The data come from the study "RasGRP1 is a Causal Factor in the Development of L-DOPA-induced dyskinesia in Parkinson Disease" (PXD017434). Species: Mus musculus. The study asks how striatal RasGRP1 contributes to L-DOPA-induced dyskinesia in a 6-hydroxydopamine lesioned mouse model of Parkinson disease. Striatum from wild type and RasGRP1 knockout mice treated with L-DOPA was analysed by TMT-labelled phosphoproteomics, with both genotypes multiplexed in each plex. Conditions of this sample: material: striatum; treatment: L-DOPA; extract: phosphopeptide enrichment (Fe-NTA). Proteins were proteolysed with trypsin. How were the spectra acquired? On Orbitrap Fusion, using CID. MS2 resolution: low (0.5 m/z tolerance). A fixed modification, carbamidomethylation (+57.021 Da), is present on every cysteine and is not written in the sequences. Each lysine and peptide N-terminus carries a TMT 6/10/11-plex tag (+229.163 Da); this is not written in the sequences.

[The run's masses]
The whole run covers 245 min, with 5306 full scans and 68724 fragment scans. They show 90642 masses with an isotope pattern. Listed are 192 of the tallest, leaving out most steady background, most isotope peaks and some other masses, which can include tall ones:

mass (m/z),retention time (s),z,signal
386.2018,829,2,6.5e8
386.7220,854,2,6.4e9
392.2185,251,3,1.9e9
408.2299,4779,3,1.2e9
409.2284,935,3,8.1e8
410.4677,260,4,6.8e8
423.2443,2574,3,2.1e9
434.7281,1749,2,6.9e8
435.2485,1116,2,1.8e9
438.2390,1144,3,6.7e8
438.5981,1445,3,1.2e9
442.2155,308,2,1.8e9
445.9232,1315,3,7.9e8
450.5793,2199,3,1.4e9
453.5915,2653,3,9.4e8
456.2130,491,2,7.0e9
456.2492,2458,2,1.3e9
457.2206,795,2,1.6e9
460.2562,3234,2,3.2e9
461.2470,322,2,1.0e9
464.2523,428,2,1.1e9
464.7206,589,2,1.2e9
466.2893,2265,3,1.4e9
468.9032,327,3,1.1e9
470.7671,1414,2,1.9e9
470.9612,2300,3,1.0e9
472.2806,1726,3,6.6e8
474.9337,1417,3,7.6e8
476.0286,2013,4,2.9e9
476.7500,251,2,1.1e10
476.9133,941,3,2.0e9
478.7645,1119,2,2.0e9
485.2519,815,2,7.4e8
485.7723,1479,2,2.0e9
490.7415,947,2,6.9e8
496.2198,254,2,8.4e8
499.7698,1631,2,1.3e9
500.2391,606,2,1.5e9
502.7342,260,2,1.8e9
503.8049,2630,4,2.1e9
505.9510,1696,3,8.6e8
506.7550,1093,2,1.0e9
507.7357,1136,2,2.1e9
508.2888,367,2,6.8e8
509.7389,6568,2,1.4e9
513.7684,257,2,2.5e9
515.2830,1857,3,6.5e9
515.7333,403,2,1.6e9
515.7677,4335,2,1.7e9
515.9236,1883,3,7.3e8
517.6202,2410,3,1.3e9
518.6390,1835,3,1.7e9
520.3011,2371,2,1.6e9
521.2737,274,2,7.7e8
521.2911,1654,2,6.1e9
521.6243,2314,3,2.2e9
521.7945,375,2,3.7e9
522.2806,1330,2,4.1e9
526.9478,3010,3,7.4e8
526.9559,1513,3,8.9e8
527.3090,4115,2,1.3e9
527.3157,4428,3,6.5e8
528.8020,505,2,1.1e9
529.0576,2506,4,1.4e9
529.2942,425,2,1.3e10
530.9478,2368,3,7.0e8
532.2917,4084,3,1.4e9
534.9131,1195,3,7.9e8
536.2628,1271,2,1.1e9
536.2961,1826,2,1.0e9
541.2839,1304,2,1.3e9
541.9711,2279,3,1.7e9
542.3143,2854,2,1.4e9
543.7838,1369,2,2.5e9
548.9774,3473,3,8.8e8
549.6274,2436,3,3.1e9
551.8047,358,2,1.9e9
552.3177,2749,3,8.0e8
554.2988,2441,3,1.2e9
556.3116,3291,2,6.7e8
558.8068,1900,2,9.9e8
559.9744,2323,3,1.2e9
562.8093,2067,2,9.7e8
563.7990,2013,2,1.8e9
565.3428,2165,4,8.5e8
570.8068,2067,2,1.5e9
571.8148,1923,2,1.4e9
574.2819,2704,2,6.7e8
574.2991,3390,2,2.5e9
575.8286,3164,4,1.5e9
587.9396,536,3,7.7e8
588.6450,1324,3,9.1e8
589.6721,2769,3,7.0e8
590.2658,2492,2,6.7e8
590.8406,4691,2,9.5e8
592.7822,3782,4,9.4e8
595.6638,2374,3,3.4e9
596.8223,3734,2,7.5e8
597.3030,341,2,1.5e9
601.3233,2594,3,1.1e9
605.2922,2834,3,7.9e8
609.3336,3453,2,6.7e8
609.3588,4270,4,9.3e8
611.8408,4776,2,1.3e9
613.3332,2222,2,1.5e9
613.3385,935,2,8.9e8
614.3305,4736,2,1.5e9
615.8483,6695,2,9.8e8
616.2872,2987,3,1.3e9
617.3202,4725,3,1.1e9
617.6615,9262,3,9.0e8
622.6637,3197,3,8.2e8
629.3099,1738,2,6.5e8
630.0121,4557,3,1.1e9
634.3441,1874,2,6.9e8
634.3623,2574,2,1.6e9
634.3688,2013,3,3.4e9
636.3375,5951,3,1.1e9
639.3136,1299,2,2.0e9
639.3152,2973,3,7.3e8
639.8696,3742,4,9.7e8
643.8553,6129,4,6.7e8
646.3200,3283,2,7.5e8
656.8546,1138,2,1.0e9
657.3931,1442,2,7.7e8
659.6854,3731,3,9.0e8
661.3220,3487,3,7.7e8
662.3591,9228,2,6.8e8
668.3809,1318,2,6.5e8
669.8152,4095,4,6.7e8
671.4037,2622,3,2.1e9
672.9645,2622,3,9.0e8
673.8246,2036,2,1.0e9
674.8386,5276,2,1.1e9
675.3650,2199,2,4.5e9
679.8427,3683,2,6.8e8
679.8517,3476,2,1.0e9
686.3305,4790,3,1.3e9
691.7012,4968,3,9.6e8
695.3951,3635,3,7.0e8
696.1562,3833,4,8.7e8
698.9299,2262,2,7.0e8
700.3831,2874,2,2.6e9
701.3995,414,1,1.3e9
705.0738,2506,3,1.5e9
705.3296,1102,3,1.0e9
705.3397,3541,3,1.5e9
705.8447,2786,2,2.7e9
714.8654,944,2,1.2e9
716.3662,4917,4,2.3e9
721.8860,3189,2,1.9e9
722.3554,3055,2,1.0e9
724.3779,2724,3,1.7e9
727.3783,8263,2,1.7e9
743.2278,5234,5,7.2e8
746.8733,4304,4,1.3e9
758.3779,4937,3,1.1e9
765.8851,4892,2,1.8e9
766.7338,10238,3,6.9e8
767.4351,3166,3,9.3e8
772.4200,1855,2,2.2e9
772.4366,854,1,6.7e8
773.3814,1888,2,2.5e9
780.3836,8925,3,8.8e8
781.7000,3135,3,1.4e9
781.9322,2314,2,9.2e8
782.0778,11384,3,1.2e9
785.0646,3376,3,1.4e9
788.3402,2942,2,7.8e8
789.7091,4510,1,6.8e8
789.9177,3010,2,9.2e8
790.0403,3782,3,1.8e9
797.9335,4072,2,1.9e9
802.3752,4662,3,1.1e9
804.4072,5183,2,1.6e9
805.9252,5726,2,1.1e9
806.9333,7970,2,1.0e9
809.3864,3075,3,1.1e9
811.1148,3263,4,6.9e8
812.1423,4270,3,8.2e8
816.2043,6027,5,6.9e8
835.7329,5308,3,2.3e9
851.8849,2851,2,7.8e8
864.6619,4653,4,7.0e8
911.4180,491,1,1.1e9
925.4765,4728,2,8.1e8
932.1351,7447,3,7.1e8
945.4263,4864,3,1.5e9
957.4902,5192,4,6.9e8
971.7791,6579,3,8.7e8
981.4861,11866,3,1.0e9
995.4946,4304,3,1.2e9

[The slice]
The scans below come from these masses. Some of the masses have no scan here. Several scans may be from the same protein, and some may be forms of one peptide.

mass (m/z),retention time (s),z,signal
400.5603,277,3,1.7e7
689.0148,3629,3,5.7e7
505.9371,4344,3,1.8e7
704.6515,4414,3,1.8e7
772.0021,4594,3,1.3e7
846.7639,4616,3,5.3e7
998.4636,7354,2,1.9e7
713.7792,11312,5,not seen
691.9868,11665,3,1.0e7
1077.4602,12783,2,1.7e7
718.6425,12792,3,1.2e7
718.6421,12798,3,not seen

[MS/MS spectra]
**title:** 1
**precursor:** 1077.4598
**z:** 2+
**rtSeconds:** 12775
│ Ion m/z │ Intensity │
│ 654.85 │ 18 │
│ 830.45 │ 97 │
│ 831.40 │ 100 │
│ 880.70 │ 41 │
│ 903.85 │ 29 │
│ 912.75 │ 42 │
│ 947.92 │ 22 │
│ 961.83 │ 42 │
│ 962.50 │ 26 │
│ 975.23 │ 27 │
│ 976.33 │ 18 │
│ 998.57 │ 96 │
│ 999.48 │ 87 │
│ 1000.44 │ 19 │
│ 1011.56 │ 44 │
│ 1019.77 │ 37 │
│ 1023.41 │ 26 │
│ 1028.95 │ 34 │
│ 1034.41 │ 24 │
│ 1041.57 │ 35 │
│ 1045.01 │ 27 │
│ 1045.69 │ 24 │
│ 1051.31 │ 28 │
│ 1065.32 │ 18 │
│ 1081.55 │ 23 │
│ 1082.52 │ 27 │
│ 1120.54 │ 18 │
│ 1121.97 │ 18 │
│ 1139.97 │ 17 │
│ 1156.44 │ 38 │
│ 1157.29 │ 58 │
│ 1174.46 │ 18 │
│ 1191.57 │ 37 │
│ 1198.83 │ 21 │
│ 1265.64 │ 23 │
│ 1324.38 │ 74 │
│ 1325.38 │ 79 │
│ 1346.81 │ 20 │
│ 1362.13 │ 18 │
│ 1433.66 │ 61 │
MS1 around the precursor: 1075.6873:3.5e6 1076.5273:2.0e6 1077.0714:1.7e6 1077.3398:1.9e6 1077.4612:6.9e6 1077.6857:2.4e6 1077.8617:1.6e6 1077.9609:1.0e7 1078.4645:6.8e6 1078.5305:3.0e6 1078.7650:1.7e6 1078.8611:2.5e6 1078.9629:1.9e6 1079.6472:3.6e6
Candidates, best first:
1. ILDQMPAT[+79.9663]PSS[+79.9663]PMYVD 50%
2. ILDQMPATPS[+79.9663]S[+79.9663]PMYVD 20%
3. ILDQMPATPSS[+79.9663]PMY[+79.9663]VD 5%
4. ILDQMPAT[+79.9663]PSSPMY[+79.9663]VD 5%
Peak annotations for the leading candidate: {"b5": 830.45, "y8": 975.23, "y8 M+1": 976.33, "b7": 998.57, "prec-H3PO4^2": 1028.95, "b8-H3PO4": 1081.55, "y9": 1156.44, "b10-H3PO4": 1265.64, "y11": 1324.38}

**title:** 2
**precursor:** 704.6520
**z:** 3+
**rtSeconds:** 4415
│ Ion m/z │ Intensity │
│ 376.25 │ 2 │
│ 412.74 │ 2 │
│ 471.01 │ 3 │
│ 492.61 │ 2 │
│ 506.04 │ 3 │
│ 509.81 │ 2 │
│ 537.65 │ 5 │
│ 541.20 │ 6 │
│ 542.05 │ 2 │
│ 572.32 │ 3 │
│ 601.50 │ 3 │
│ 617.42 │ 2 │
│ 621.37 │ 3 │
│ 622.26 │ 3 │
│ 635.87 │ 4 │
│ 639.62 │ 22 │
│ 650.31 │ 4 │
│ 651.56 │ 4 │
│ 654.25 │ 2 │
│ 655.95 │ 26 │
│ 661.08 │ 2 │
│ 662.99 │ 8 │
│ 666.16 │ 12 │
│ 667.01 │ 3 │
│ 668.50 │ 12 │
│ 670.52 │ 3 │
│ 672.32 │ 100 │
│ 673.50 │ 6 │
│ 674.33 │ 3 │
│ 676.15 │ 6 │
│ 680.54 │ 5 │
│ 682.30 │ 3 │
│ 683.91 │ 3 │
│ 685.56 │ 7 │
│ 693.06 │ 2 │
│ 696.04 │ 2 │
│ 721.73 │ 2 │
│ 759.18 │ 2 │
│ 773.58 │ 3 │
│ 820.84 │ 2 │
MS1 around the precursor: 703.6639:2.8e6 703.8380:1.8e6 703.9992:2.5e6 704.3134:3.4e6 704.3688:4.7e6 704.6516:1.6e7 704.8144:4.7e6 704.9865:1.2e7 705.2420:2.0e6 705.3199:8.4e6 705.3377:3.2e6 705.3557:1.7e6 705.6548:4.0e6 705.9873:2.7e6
Candidates, best first:
1. LCS[+79.9663]RDS[+79.9663]ACTPGAAK 95%
Peak annotations: {"y1": 376.25, "b6-H3PO4^2": 506.04, "b3-H3PO4": 572.32, "b8-H3PO4^2": 621.37, "prec-H3PO4^3": 672.32, "y6": 773.58}

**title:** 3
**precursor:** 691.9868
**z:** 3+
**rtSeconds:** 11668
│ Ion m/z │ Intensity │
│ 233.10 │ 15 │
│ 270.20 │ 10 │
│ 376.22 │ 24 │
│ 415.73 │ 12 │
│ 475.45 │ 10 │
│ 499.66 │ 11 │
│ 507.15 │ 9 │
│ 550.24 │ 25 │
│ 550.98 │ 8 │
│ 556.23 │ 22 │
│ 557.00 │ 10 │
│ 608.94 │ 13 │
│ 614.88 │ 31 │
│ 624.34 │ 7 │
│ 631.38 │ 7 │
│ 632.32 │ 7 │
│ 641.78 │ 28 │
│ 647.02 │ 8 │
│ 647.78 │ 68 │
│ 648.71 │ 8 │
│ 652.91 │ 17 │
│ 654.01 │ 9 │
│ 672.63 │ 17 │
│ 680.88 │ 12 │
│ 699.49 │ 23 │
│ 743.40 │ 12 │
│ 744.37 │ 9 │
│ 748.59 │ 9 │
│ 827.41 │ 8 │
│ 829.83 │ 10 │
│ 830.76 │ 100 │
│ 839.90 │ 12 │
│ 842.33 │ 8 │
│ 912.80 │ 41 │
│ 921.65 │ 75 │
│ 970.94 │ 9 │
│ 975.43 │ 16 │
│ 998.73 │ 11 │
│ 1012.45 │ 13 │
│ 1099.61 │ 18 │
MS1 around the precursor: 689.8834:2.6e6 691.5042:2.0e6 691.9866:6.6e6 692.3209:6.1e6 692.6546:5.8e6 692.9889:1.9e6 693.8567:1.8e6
Candidates, best first:
1. ILDQMPATPSS[+79.9663]PMYVD 80%
2. ILDQMPATPS[+79.9663]SPMYVD 10%
Peak annotations for the leading candidate: {"y2": 233.10, "b8^2": 550.24, "y5": 624.34, "b4": 699.49, "b5 or b13-H2O^2": 830.76, "b13^2": 839.90, "b14-H2O^2": 912.80, "b14^2": 921.65, "b15^2": 970.94, "y8": 975.43, "b7": 998.73, "b8": 1099.61}

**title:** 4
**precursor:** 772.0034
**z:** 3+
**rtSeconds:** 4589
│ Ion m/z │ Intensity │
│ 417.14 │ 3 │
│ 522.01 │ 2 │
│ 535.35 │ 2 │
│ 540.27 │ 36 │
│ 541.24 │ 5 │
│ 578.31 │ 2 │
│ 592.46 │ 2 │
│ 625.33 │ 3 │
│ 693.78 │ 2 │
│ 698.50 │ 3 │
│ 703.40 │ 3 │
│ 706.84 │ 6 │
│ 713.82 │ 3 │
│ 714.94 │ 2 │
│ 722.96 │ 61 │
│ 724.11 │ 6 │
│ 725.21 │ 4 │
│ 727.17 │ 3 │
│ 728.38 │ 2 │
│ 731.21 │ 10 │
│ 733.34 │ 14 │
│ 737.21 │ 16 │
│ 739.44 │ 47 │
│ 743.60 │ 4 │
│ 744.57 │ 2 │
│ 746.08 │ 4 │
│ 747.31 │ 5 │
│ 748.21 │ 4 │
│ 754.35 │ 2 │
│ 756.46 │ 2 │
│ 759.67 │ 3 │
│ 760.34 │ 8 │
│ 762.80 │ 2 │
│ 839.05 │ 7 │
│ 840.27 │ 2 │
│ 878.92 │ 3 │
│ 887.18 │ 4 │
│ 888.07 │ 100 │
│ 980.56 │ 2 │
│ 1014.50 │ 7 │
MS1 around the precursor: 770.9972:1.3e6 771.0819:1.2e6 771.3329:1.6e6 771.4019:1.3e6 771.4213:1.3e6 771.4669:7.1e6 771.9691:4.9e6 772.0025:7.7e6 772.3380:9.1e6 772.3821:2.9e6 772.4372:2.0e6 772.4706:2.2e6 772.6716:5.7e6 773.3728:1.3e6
Candidates, best first:
1. SMGSQEDDS[+79.9663]GNKPSSYS 55%
2. SMGS[+79.9663]QEDDSGNKPSSYS 10%
3. SMGSQEDDSGNKPSS[+79.9663]YS 5%
4. SMGSQEDDSGNKPS[+79.9663]SYS 5%
Peak annotations for the leading candidate: {"y5": 540.27, "y5 M+1": 541.24, "b4": 592.46, "b5-NH3": 703.40, "y11^2": 733.34, "prec-H3PO4^3": 739.44, "b12-H3PO4^2": 839.05, "b12^2": 888.07}

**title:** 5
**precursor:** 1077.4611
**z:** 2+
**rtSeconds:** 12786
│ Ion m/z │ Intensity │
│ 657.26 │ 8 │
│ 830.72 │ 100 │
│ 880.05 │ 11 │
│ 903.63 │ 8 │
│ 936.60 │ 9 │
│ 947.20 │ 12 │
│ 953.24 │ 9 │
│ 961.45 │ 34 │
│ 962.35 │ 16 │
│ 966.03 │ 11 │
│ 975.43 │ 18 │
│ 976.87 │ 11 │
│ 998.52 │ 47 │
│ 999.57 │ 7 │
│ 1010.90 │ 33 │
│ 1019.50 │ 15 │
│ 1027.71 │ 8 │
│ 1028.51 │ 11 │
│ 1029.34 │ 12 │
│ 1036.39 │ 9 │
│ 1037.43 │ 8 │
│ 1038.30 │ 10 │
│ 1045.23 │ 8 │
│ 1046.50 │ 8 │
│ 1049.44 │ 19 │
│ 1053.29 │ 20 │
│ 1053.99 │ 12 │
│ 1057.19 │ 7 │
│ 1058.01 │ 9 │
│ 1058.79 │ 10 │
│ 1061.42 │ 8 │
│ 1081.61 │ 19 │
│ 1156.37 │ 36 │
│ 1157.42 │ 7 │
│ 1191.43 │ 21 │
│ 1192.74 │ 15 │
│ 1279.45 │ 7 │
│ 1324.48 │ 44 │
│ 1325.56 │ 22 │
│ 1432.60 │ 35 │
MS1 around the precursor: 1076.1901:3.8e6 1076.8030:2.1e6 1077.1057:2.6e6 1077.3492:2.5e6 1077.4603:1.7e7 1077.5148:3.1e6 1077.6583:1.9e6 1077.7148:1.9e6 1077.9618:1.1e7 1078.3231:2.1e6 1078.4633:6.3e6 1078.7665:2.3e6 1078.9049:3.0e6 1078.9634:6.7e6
Candidates, best first:
1. ILDQMPAT[+79.9663]PSS[+79.9663]PMYVD 65%
2. ILDQMPATPS[+79.9663]S[+79.9663]PMYVD 10%
3. ILDQMPAT[+79.9663]PS[+79.9663]SPMYVD 10%
Peak annotations for the leading candidate: {"b5": 830.72, "y8": 975.43, "b7": 998.52, "b7 M+1": 999.57, "prec-H3PO4^2": 1028.51, "b8-H3PO4": 1081.61, "y9": 1156.37, "y9 M+1": 1157.42, "y11": 1324.48, "y11 M+1": 1325.56, "b11-H3PO4": 1432.60}

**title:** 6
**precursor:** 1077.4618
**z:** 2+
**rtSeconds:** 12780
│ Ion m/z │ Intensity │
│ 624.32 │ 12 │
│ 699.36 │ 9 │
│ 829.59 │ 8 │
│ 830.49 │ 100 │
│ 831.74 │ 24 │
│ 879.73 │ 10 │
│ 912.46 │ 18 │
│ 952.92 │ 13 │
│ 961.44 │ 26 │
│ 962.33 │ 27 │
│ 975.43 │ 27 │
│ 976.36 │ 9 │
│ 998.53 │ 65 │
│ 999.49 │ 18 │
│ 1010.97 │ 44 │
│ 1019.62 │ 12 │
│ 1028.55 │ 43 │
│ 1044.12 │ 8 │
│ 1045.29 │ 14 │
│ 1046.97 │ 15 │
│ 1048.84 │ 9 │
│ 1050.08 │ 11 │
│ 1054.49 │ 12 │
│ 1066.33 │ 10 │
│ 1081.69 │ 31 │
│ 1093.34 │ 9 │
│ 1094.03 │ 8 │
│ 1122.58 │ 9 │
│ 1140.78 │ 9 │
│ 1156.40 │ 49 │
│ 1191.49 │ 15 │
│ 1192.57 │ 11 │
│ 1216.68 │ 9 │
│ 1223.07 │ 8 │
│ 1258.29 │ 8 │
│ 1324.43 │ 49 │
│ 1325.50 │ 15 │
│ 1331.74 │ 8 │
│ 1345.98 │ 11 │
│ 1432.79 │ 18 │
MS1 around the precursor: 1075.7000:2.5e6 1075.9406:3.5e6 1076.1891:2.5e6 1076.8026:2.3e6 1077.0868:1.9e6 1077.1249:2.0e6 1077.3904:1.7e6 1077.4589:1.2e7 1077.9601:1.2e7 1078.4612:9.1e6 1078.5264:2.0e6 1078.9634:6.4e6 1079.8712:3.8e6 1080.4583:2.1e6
Candidates, best first:
1. ILDQMPAT[+79.9663]PSS[+79.9663]PMYVD 75%
2. ILDQMPAT[+79.9663]PS[+79.9663]SPMYVD 15%
Peak annotations for the leading candidate: {"y5": 624.32, "b4": 699.36, "b5": 830.49, "y8": 975.43, "y8 M+1": 976.36, "b7": 998.53, "b7 M+1": 999.49, "prec-H3PO4^2": 1028.55, "b8-H3PO4": 1081.69, "y9": 1156.40, "y11": 1324.43, "y11 M+1": 1325.50, "b11-H3PO4": 1432.79}

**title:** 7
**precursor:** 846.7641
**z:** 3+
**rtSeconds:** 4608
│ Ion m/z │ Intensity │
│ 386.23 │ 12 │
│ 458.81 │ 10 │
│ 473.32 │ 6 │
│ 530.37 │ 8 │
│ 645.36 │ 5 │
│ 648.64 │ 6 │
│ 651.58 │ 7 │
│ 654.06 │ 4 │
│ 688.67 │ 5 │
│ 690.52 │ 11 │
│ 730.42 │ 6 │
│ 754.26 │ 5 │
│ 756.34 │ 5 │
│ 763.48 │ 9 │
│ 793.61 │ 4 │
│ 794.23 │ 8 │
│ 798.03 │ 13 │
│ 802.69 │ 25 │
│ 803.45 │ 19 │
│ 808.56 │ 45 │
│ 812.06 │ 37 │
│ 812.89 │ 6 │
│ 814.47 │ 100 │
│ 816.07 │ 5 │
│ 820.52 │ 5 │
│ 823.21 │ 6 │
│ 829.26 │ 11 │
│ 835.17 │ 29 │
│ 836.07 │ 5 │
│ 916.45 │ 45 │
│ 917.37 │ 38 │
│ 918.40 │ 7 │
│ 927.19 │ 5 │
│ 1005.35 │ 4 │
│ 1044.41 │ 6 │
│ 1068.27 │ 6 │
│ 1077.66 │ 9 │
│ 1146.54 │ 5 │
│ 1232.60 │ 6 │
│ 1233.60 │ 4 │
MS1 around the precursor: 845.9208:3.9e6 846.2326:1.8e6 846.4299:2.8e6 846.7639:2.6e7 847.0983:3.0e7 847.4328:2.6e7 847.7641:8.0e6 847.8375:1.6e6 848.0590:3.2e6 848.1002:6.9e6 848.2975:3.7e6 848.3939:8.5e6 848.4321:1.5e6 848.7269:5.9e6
Candidates, best first:
1. RPSVTQGT[+79.9663]GLSTQPECGPK 40%
2. RPSVTQGTGLS[+79.9663]TQPECGPK 25%
3. RPS[+79.9663]VTQGTGLSTQPECGPK 20%
4. RPSVT[+79.9663]QGTGLSTQPECGPK 10%
Peak annotations for the leading candidate: {"b1": 386.23, "y6^2": 458.81, "y2": 473.32, "y3": 530.37, "b11-H3PO4^2": 648.64, "b10^2": 654.06, "y4": 690.52, "b13^2": 812.06, "prec-H3PO4^3": 814.47, "y6": 916.45, "y7": 1044.41, "y9": 1232.60, "y9 M+1": 1233.60}

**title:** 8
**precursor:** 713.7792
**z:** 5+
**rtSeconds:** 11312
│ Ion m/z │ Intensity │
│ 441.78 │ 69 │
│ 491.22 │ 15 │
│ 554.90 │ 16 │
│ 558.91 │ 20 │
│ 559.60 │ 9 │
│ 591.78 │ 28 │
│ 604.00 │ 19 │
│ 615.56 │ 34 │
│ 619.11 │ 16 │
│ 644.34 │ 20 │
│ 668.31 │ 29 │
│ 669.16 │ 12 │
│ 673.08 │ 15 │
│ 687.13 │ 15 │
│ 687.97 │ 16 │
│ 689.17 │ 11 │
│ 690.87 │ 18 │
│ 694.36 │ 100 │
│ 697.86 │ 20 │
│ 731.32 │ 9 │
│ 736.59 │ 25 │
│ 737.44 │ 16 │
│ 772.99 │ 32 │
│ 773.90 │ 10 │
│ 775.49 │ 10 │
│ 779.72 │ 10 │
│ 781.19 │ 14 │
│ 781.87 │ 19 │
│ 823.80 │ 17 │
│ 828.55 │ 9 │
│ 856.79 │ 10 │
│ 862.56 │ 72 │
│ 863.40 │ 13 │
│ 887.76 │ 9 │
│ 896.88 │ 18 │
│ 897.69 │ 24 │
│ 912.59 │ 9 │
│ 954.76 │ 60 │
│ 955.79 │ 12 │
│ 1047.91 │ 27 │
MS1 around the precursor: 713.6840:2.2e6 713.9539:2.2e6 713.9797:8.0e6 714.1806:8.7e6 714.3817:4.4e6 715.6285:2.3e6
Candidates, best first:
1. LKIS[+79.9663]PEQHWDFTAEDLKDLGEIGR 99%
Peak annotations: {"b4-H3PO4^2": 441.78, "b6-H3PO4^2": 554.90, "y8^2": 558.91, "b6^2": 604.00, "y9^2": 615.56, "b7-H3PO4^2": 619.11, "y6": 644.34, "y10^2": 673.08, "prec-H3PO4^5": 694.36, "b8^2": 736.59, "y12^2": 772.99, "y13^2": 823.80, "y20^3": 862.56, "y14^2": 896.88, "y15^2": 954.76, "y16^2": 1047.91}

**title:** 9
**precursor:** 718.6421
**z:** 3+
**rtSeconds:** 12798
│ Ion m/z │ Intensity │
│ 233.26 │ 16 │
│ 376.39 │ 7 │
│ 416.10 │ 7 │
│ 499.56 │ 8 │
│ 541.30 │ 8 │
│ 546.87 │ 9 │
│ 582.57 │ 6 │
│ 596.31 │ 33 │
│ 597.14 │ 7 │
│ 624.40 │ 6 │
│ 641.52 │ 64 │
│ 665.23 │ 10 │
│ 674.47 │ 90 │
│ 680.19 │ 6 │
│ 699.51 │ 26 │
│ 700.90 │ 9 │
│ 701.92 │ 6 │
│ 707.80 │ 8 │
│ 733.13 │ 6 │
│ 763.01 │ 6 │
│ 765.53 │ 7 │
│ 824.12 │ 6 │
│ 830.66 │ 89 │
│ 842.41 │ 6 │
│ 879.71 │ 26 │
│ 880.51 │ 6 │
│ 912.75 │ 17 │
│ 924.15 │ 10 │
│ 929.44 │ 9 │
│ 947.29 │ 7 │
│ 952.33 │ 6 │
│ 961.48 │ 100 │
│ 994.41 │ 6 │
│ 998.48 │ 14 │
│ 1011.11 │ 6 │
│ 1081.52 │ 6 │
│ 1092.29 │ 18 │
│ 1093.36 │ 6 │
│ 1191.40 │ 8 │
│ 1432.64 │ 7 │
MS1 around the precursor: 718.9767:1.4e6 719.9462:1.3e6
Candidates, best first:
1. ILDQMPAT[+79.9663]PSS[+79.9663]PMYVD 70%
2. ILDQMPAT[+79.9663]PS[+79.9663]SPMYVD 15%
Peak annotations for the leading candidate: {"y2": 233.26, "b8-H3PO4^2": 541.30, "y5": 624.40, "b4": 699.51, "b12-H3PO4^2": 765.53, "b5": 830.66, "b13^2": 879.71, "b14-H3PO4^2": 912.75, "b14^2": 961.48, "b7": 998.48, "b15^2": 1011.11, "b8-H3PO4": 1081.52, "b11-H3PO4": 1432.64}

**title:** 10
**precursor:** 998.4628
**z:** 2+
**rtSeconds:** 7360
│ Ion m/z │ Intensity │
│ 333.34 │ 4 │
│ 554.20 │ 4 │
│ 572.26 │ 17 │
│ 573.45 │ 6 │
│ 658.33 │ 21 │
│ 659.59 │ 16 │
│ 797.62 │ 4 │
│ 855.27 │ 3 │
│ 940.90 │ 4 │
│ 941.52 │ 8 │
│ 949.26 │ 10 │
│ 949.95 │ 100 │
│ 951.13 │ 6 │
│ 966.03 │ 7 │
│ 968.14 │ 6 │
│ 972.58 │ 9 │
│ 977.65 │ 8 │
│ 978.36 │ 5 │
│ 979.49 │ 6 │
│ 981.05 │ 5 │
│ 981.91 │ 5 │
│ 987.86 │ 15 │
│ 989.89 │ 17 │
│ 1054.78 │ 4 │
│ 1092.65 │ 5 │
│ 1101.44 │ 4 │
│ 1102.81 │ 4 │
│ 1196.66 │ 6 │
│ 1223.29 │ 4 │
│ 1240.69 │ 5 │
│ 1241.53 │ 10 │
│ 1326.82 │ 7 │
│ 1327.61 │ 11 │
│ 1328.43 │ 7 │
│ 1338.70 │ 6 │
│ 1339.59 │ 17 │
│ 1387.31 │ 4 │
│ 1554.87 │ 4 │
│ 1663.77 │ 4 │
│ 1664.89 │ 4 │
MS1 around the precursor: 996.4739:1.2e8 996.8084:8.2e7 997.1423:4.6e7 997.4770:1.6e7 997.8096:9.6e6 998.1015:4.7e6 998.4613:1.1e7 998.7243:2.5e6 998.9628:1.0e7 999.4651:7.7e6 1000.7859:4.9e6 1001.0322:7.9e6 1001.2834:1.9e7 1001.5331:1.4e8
Candidates, best first:
1. DSAS[+79.9663]PGAASGLDPLDSAR 75%
2. DS[+79.9663]ASPGAASGLDPLDSAR 10%
Peak annotations for the leading candidate: {"y3": 333.34, "b4-H3PO4": 572.26, "b4-H3PO4 M+1": 573.45, "y6": 658.33, "b7-H3PO4": 797.62, "prec-H3PO4^2": 949.95, "b10-H2O": 1092.65, "y11": 1101.44, "b12-H3PO4": 1240.69, "y14": 1326.82, "b12": 1338.70, "b15": 1663.77, "b15 M+1": 1664.89}

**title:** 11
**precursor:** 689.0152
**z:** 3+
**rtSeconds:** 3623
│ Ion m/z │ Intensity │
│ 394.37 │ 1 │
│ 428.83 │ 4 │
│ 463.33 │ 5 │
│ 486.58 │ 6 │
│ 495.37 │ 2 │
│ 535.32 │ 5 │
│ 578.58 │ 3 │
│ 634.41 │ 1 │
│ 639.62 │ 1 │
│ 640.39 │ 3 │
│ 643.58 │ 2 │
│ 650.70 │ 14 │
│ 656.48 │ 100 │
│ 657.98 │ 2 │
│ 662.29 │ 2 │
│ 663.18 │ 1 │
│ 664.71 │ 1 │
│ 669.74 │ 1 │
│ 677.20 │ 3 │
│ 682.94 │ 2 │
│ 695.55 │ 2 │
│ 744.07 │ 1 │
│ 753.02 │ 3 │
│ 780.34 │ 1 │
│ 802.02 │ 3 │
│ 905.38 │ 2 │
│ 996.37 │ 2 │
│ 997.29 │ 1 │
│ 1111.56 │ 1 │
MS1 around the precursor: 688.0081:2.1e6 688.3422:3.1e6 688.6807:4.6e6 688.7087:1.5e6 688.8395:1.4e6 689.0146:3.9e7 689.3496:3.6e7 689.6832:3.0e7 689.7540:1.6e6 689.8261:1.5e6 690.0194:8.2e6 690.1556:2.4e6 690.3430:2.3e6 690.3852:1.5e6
Candidates, best first:
1. KSLS[+79.9663]DSESDDSK 75%
2. KS[+79.9663]LSDSESDDSK 25%
Peak annotations for the leading candidate: {"b4-H3PO4^2": 428.83, "y2": 463.33, "b5-H3PO4^2": 486.58, "b5^2": 535.32, "prec-H3PO4^3": 656.48, "b9-H3PO4^2": 695.55, "b10-H3PO4^2": 753.02, "b10^2": 802.02, "y7": 996.37, "y7 M+1": 997.29, "y8": 1111.56}

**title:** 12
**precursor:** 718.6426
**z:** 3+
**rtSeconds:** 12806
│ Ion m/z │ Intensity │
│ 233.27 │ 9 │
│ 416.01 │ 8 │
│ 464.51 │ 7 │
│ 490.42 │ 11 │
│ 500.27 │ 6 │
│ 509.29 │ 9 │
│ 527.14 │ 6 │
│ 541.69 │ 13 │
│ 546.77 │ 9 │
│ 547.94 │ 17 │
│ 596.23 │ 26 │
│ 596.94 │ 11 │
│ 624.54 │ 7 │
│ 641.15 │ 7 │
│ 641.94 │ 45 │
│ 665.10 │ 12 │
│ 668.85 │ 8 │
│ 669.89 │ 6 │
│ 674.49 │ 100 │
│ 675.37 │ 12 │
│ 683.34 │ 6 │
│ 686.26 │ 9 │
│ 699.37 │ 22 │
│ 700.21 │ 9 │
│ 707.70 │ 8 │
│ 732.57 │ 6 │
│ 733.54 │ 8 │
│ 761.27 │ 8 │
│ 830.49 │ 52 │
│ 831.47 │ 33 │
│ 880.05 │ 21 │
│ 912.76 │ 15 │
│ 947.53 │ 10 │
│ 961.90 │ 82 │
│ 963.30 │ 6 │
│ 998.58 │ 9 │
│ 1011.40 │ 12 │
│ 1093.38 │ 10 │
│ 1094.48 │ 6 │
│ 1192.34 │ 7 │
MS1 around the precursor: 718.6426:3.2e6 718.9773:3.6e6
Candidates, best first:
1. ILDQMPAT[+79.9663]PSS[+79.9663]PMYVD 70%
2. ILDQMPAT[+79.9663]PS[+79.9663]SPMYVD 15%
Peak annotations for the leading candidate: {"y2": 233.27, "b6^2": 464.51, "y4-H2O": 509.29, "y4": 527.14, "b8-H3PO4^2": 541.69, "prec-H3PO4^3": 686.26, "b4": 699.37, "b4 M+1": 700.21, "b5": 830.49, "b5 M+1": 831.47, "b13^2": 880.05, "b14-H3PO4^2": 912.76, "b14^2 or b15-H3PO4^2": 961.90, "b7": 998.58, "b15^2": 1011.40}

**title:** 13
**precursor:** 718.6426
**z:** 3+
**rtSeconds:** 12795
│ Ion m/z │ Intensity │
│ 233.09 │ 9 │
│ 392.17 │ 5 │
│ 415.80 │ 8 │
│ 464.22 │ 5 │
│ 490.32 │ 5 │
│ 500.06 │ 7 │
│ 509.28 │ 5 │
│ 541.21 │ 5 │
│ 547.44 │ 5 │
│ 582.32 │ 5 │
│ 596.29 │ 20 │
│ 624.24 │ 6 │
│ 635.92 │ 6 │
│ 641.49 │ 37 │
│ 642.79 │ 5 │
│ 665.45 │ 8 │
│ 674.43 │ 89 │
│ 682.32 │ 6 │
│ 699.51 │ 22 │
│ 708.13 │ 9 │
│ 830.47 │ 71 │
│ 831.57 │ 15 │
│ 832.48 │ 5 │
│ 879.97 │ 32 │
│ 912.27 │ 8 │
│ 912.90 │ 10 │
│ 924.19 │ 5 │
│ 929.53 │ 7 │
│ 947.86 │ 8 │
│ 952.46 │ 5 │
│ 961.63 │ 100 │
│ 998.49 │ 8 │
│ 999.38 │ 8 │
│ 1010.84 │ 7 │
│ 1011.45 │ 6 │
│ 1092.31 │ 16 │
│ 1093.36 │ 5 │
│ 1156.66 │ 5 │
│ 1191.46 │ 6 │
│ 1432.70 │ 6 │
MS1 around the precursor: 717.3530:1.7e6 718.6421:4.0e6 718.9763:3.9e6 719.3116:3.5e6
Candidates, best first:
1. ILDQMPAT[+79.9663]PSS[+79.9663]PMYVD 80%
2. ILDQMPAT[+79.9663]PS[+79.9663]SPMYVD 10%
Peak annotations for the leading candidate: {"y2": 233.09, "b6^2": 464.22, "y4-H2O": 509.28, "b8-H3PO4^2": 541.21, "y5": 624.24, "b4": 699.51, "b5": 830.47, "b5 M+1": 831.57, "b13^2": 879.97, "b14-H3PO4^2": 912.90, "b14-H2O^2": 952.46, "b14^2": 961.63, "b7": 998.49, "b15^2": 1010.84, "b11-H3PO4": 1432.70}

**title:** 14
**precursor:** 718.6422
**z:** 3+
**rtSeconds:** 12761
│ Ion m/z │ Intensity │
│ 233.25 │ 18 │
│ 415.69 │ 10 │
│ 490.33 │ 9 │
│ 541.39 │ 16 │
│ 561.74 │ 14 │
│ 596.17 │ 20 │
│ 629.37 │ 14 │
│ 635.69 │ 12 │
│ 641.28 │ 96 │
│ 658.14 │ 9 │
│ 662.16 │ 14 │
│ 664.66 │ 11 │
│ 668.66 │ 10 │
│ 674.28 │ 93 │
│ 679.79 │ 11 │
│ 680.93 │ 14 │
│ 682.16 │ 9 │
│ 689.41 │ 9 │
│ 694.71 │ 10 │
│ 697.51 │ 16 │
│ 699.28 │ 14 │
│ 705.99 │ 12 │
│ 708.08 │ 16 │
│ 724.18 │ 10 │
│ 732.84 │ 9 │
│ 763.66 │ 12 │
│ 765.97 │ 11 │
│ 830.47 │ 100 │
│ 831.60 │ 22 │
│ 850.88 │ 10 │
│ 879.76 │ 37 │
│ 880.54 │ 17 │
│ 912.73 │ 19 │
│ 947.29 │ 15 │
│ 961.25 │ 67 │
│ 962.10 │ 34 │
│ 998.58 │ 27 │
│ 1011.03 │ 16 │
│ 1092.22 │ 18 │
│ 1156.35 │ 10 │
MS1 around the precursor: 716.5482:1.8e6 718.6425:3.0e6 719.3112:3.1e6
Candidates, best first:
1. ILDQMPAT[+79.9663]PSS[+79.9663]PMYVD 80%
2. ILDQMPAT[+79.9663]PS[+79.9663]SPMYVD 10%
Peak annotations for the leading candidate: {"y2": 233.25, "b8-H3PO4^2": 541.39, "b4": 699.28, "b11^2": 765.97, "b5": 830.47, "b5 M+1": 831.60, "b13^2": 879.76, "b14-H3PO4^2": 912.73, "b14^2": 961.25, "b7": 998.58, "b15^2": 1011.03, "y9": 1156.35}

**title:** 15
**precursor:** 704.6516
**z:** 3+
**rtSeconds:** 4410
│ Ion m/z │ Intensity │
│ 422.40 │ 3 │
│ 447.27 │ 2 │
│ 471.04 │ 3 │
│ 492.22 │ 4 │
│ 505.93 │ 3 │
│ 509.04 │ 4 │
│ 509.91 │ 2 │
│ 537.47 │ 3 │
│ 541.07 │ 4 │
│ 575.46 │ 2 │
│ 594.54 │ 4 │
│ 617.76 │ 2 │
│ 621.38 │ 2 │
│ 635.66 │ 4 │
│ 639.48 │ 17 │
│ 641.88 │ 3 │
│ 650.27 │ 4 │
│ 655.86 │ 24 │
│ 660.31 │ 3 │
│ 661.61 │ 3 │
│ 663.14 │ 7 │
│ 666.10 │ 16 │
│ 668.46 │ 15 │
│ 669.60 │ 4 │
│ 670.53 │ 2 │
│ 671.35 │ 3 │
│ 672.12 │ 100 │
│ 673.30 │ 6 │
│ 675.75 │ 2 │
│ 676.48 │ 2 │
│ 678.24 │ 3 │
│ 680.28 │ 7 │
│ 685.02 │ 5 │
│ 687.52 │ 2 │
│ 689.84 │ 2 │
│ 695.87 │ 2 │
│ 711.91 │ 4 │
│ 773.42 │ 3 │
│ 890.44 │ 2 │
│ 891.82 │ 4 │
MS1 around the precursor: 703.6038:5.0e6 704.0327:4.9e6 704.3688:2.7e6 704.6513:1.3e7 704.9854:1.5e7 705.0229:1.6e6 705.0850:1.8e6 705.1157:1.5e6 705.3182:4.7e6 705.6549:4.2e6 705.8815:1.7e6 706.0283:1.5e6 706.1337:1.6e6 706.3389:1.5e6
Candidates, best first:
1. LCS[+79.9663]RDS[+79.9663]ACTPGAAK 95%
Peak annotations: {"b5-H3PO4^2": 422.40, "y2": 447.27, "b6-H3PO4^2": 505.93, "y4": 575.46, "b8-H3PO4^2": 621.38, "prec-H3PO4^3": 672.12, "y6": 773.42}

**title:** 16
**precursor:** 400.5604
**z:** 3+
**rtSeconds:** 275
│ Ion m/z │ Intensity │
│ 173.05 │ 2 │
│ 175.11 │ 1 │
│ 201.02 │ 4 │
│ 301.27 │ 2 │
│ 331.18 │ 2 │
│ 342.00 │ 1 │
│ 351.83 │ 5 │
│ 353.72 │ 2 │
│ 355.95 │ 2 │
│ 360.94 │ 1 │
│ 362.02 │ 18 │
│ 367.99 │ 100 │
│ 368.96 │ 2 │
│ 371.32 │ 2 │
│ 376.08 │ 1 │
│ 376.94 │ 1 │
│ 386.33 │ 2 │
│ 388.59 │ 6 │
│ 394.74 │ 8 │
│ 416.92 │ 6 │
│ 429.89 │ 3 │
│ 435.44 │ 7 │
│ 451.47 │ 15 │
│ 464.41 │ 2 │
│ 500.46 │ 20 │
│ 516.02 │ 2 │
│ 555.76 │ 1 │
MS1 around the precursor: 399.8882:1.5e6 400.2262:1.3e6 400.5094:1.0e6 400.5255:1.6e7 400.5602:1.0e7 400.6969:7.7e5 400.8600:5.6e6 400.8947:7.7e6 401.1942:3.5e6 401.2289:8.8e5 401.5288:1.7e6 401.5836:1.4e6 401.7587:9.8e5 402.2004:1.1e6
Candidates, best first: unknown

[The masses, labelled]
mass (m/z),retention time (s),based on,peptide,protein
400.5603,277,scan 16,unassigned,-
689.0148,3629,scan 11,KSLS[+79.9663]DSESDDSK (site uncertain),Cbx3
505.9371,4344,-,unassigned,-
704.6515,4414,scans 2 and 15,LCS[+79.9663]RDS[+79.9663]ACTPGAAK,Hcn2
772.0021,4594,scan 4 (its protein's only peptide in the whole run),SMGSQEDDS[+79.9663]GNKPSSYS (uncertain),"Cops3, if the peptide is right (rests on one peptide)"
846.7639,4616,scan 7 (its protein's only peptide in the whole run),RPSVTQGT[+79.9663]GLSTQPECGPK (site uncertain),Gba2 (rests on one peptide)
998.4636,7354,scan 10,DSAS[+79.9663]PGAASGLDPLDSAR (site uncertain),Hcn2
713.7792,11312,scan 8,LKIS[+79.9663]PEQHWDFTAEDLKDLGEIGR,Map2k4
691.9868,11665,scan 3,ILDQMPATPSS[+79.9663]PMYVD (site uncertain),Map2k4
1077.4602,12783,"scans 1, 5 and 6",ILDQMPAT[+79.9663]PSS[+79.9663]PMYVD (site uncertain),Map2k4
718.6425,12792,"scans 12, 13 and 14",ILDQMPAT[+79.9663]PSS[+79.9663]PMYVD (site uncertain),Map2k4
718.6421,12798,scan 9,ILDQMPAT[+79.9663]PSS[+79.9663]PMYVD (site uncertain),Map2k4

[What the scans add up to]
- Scans 1, 3, 5, 6, 8, 9, 12, 13 and 14: 2 peptides of Dual specificity mitogen-activated protein kinase kinase 4 (Map2k4, P47809). These scans cover residues 85-108 and 382-397 of its 397 residues.
- Scans 2, 10 and 15: 2 peptides of Potassium/sodium hyperpolarization-activated cyclic nucleotide-gated channel 2 (Hcn2, O88703). These scans cover residues 62-75 and 839-856 of its 863 residues.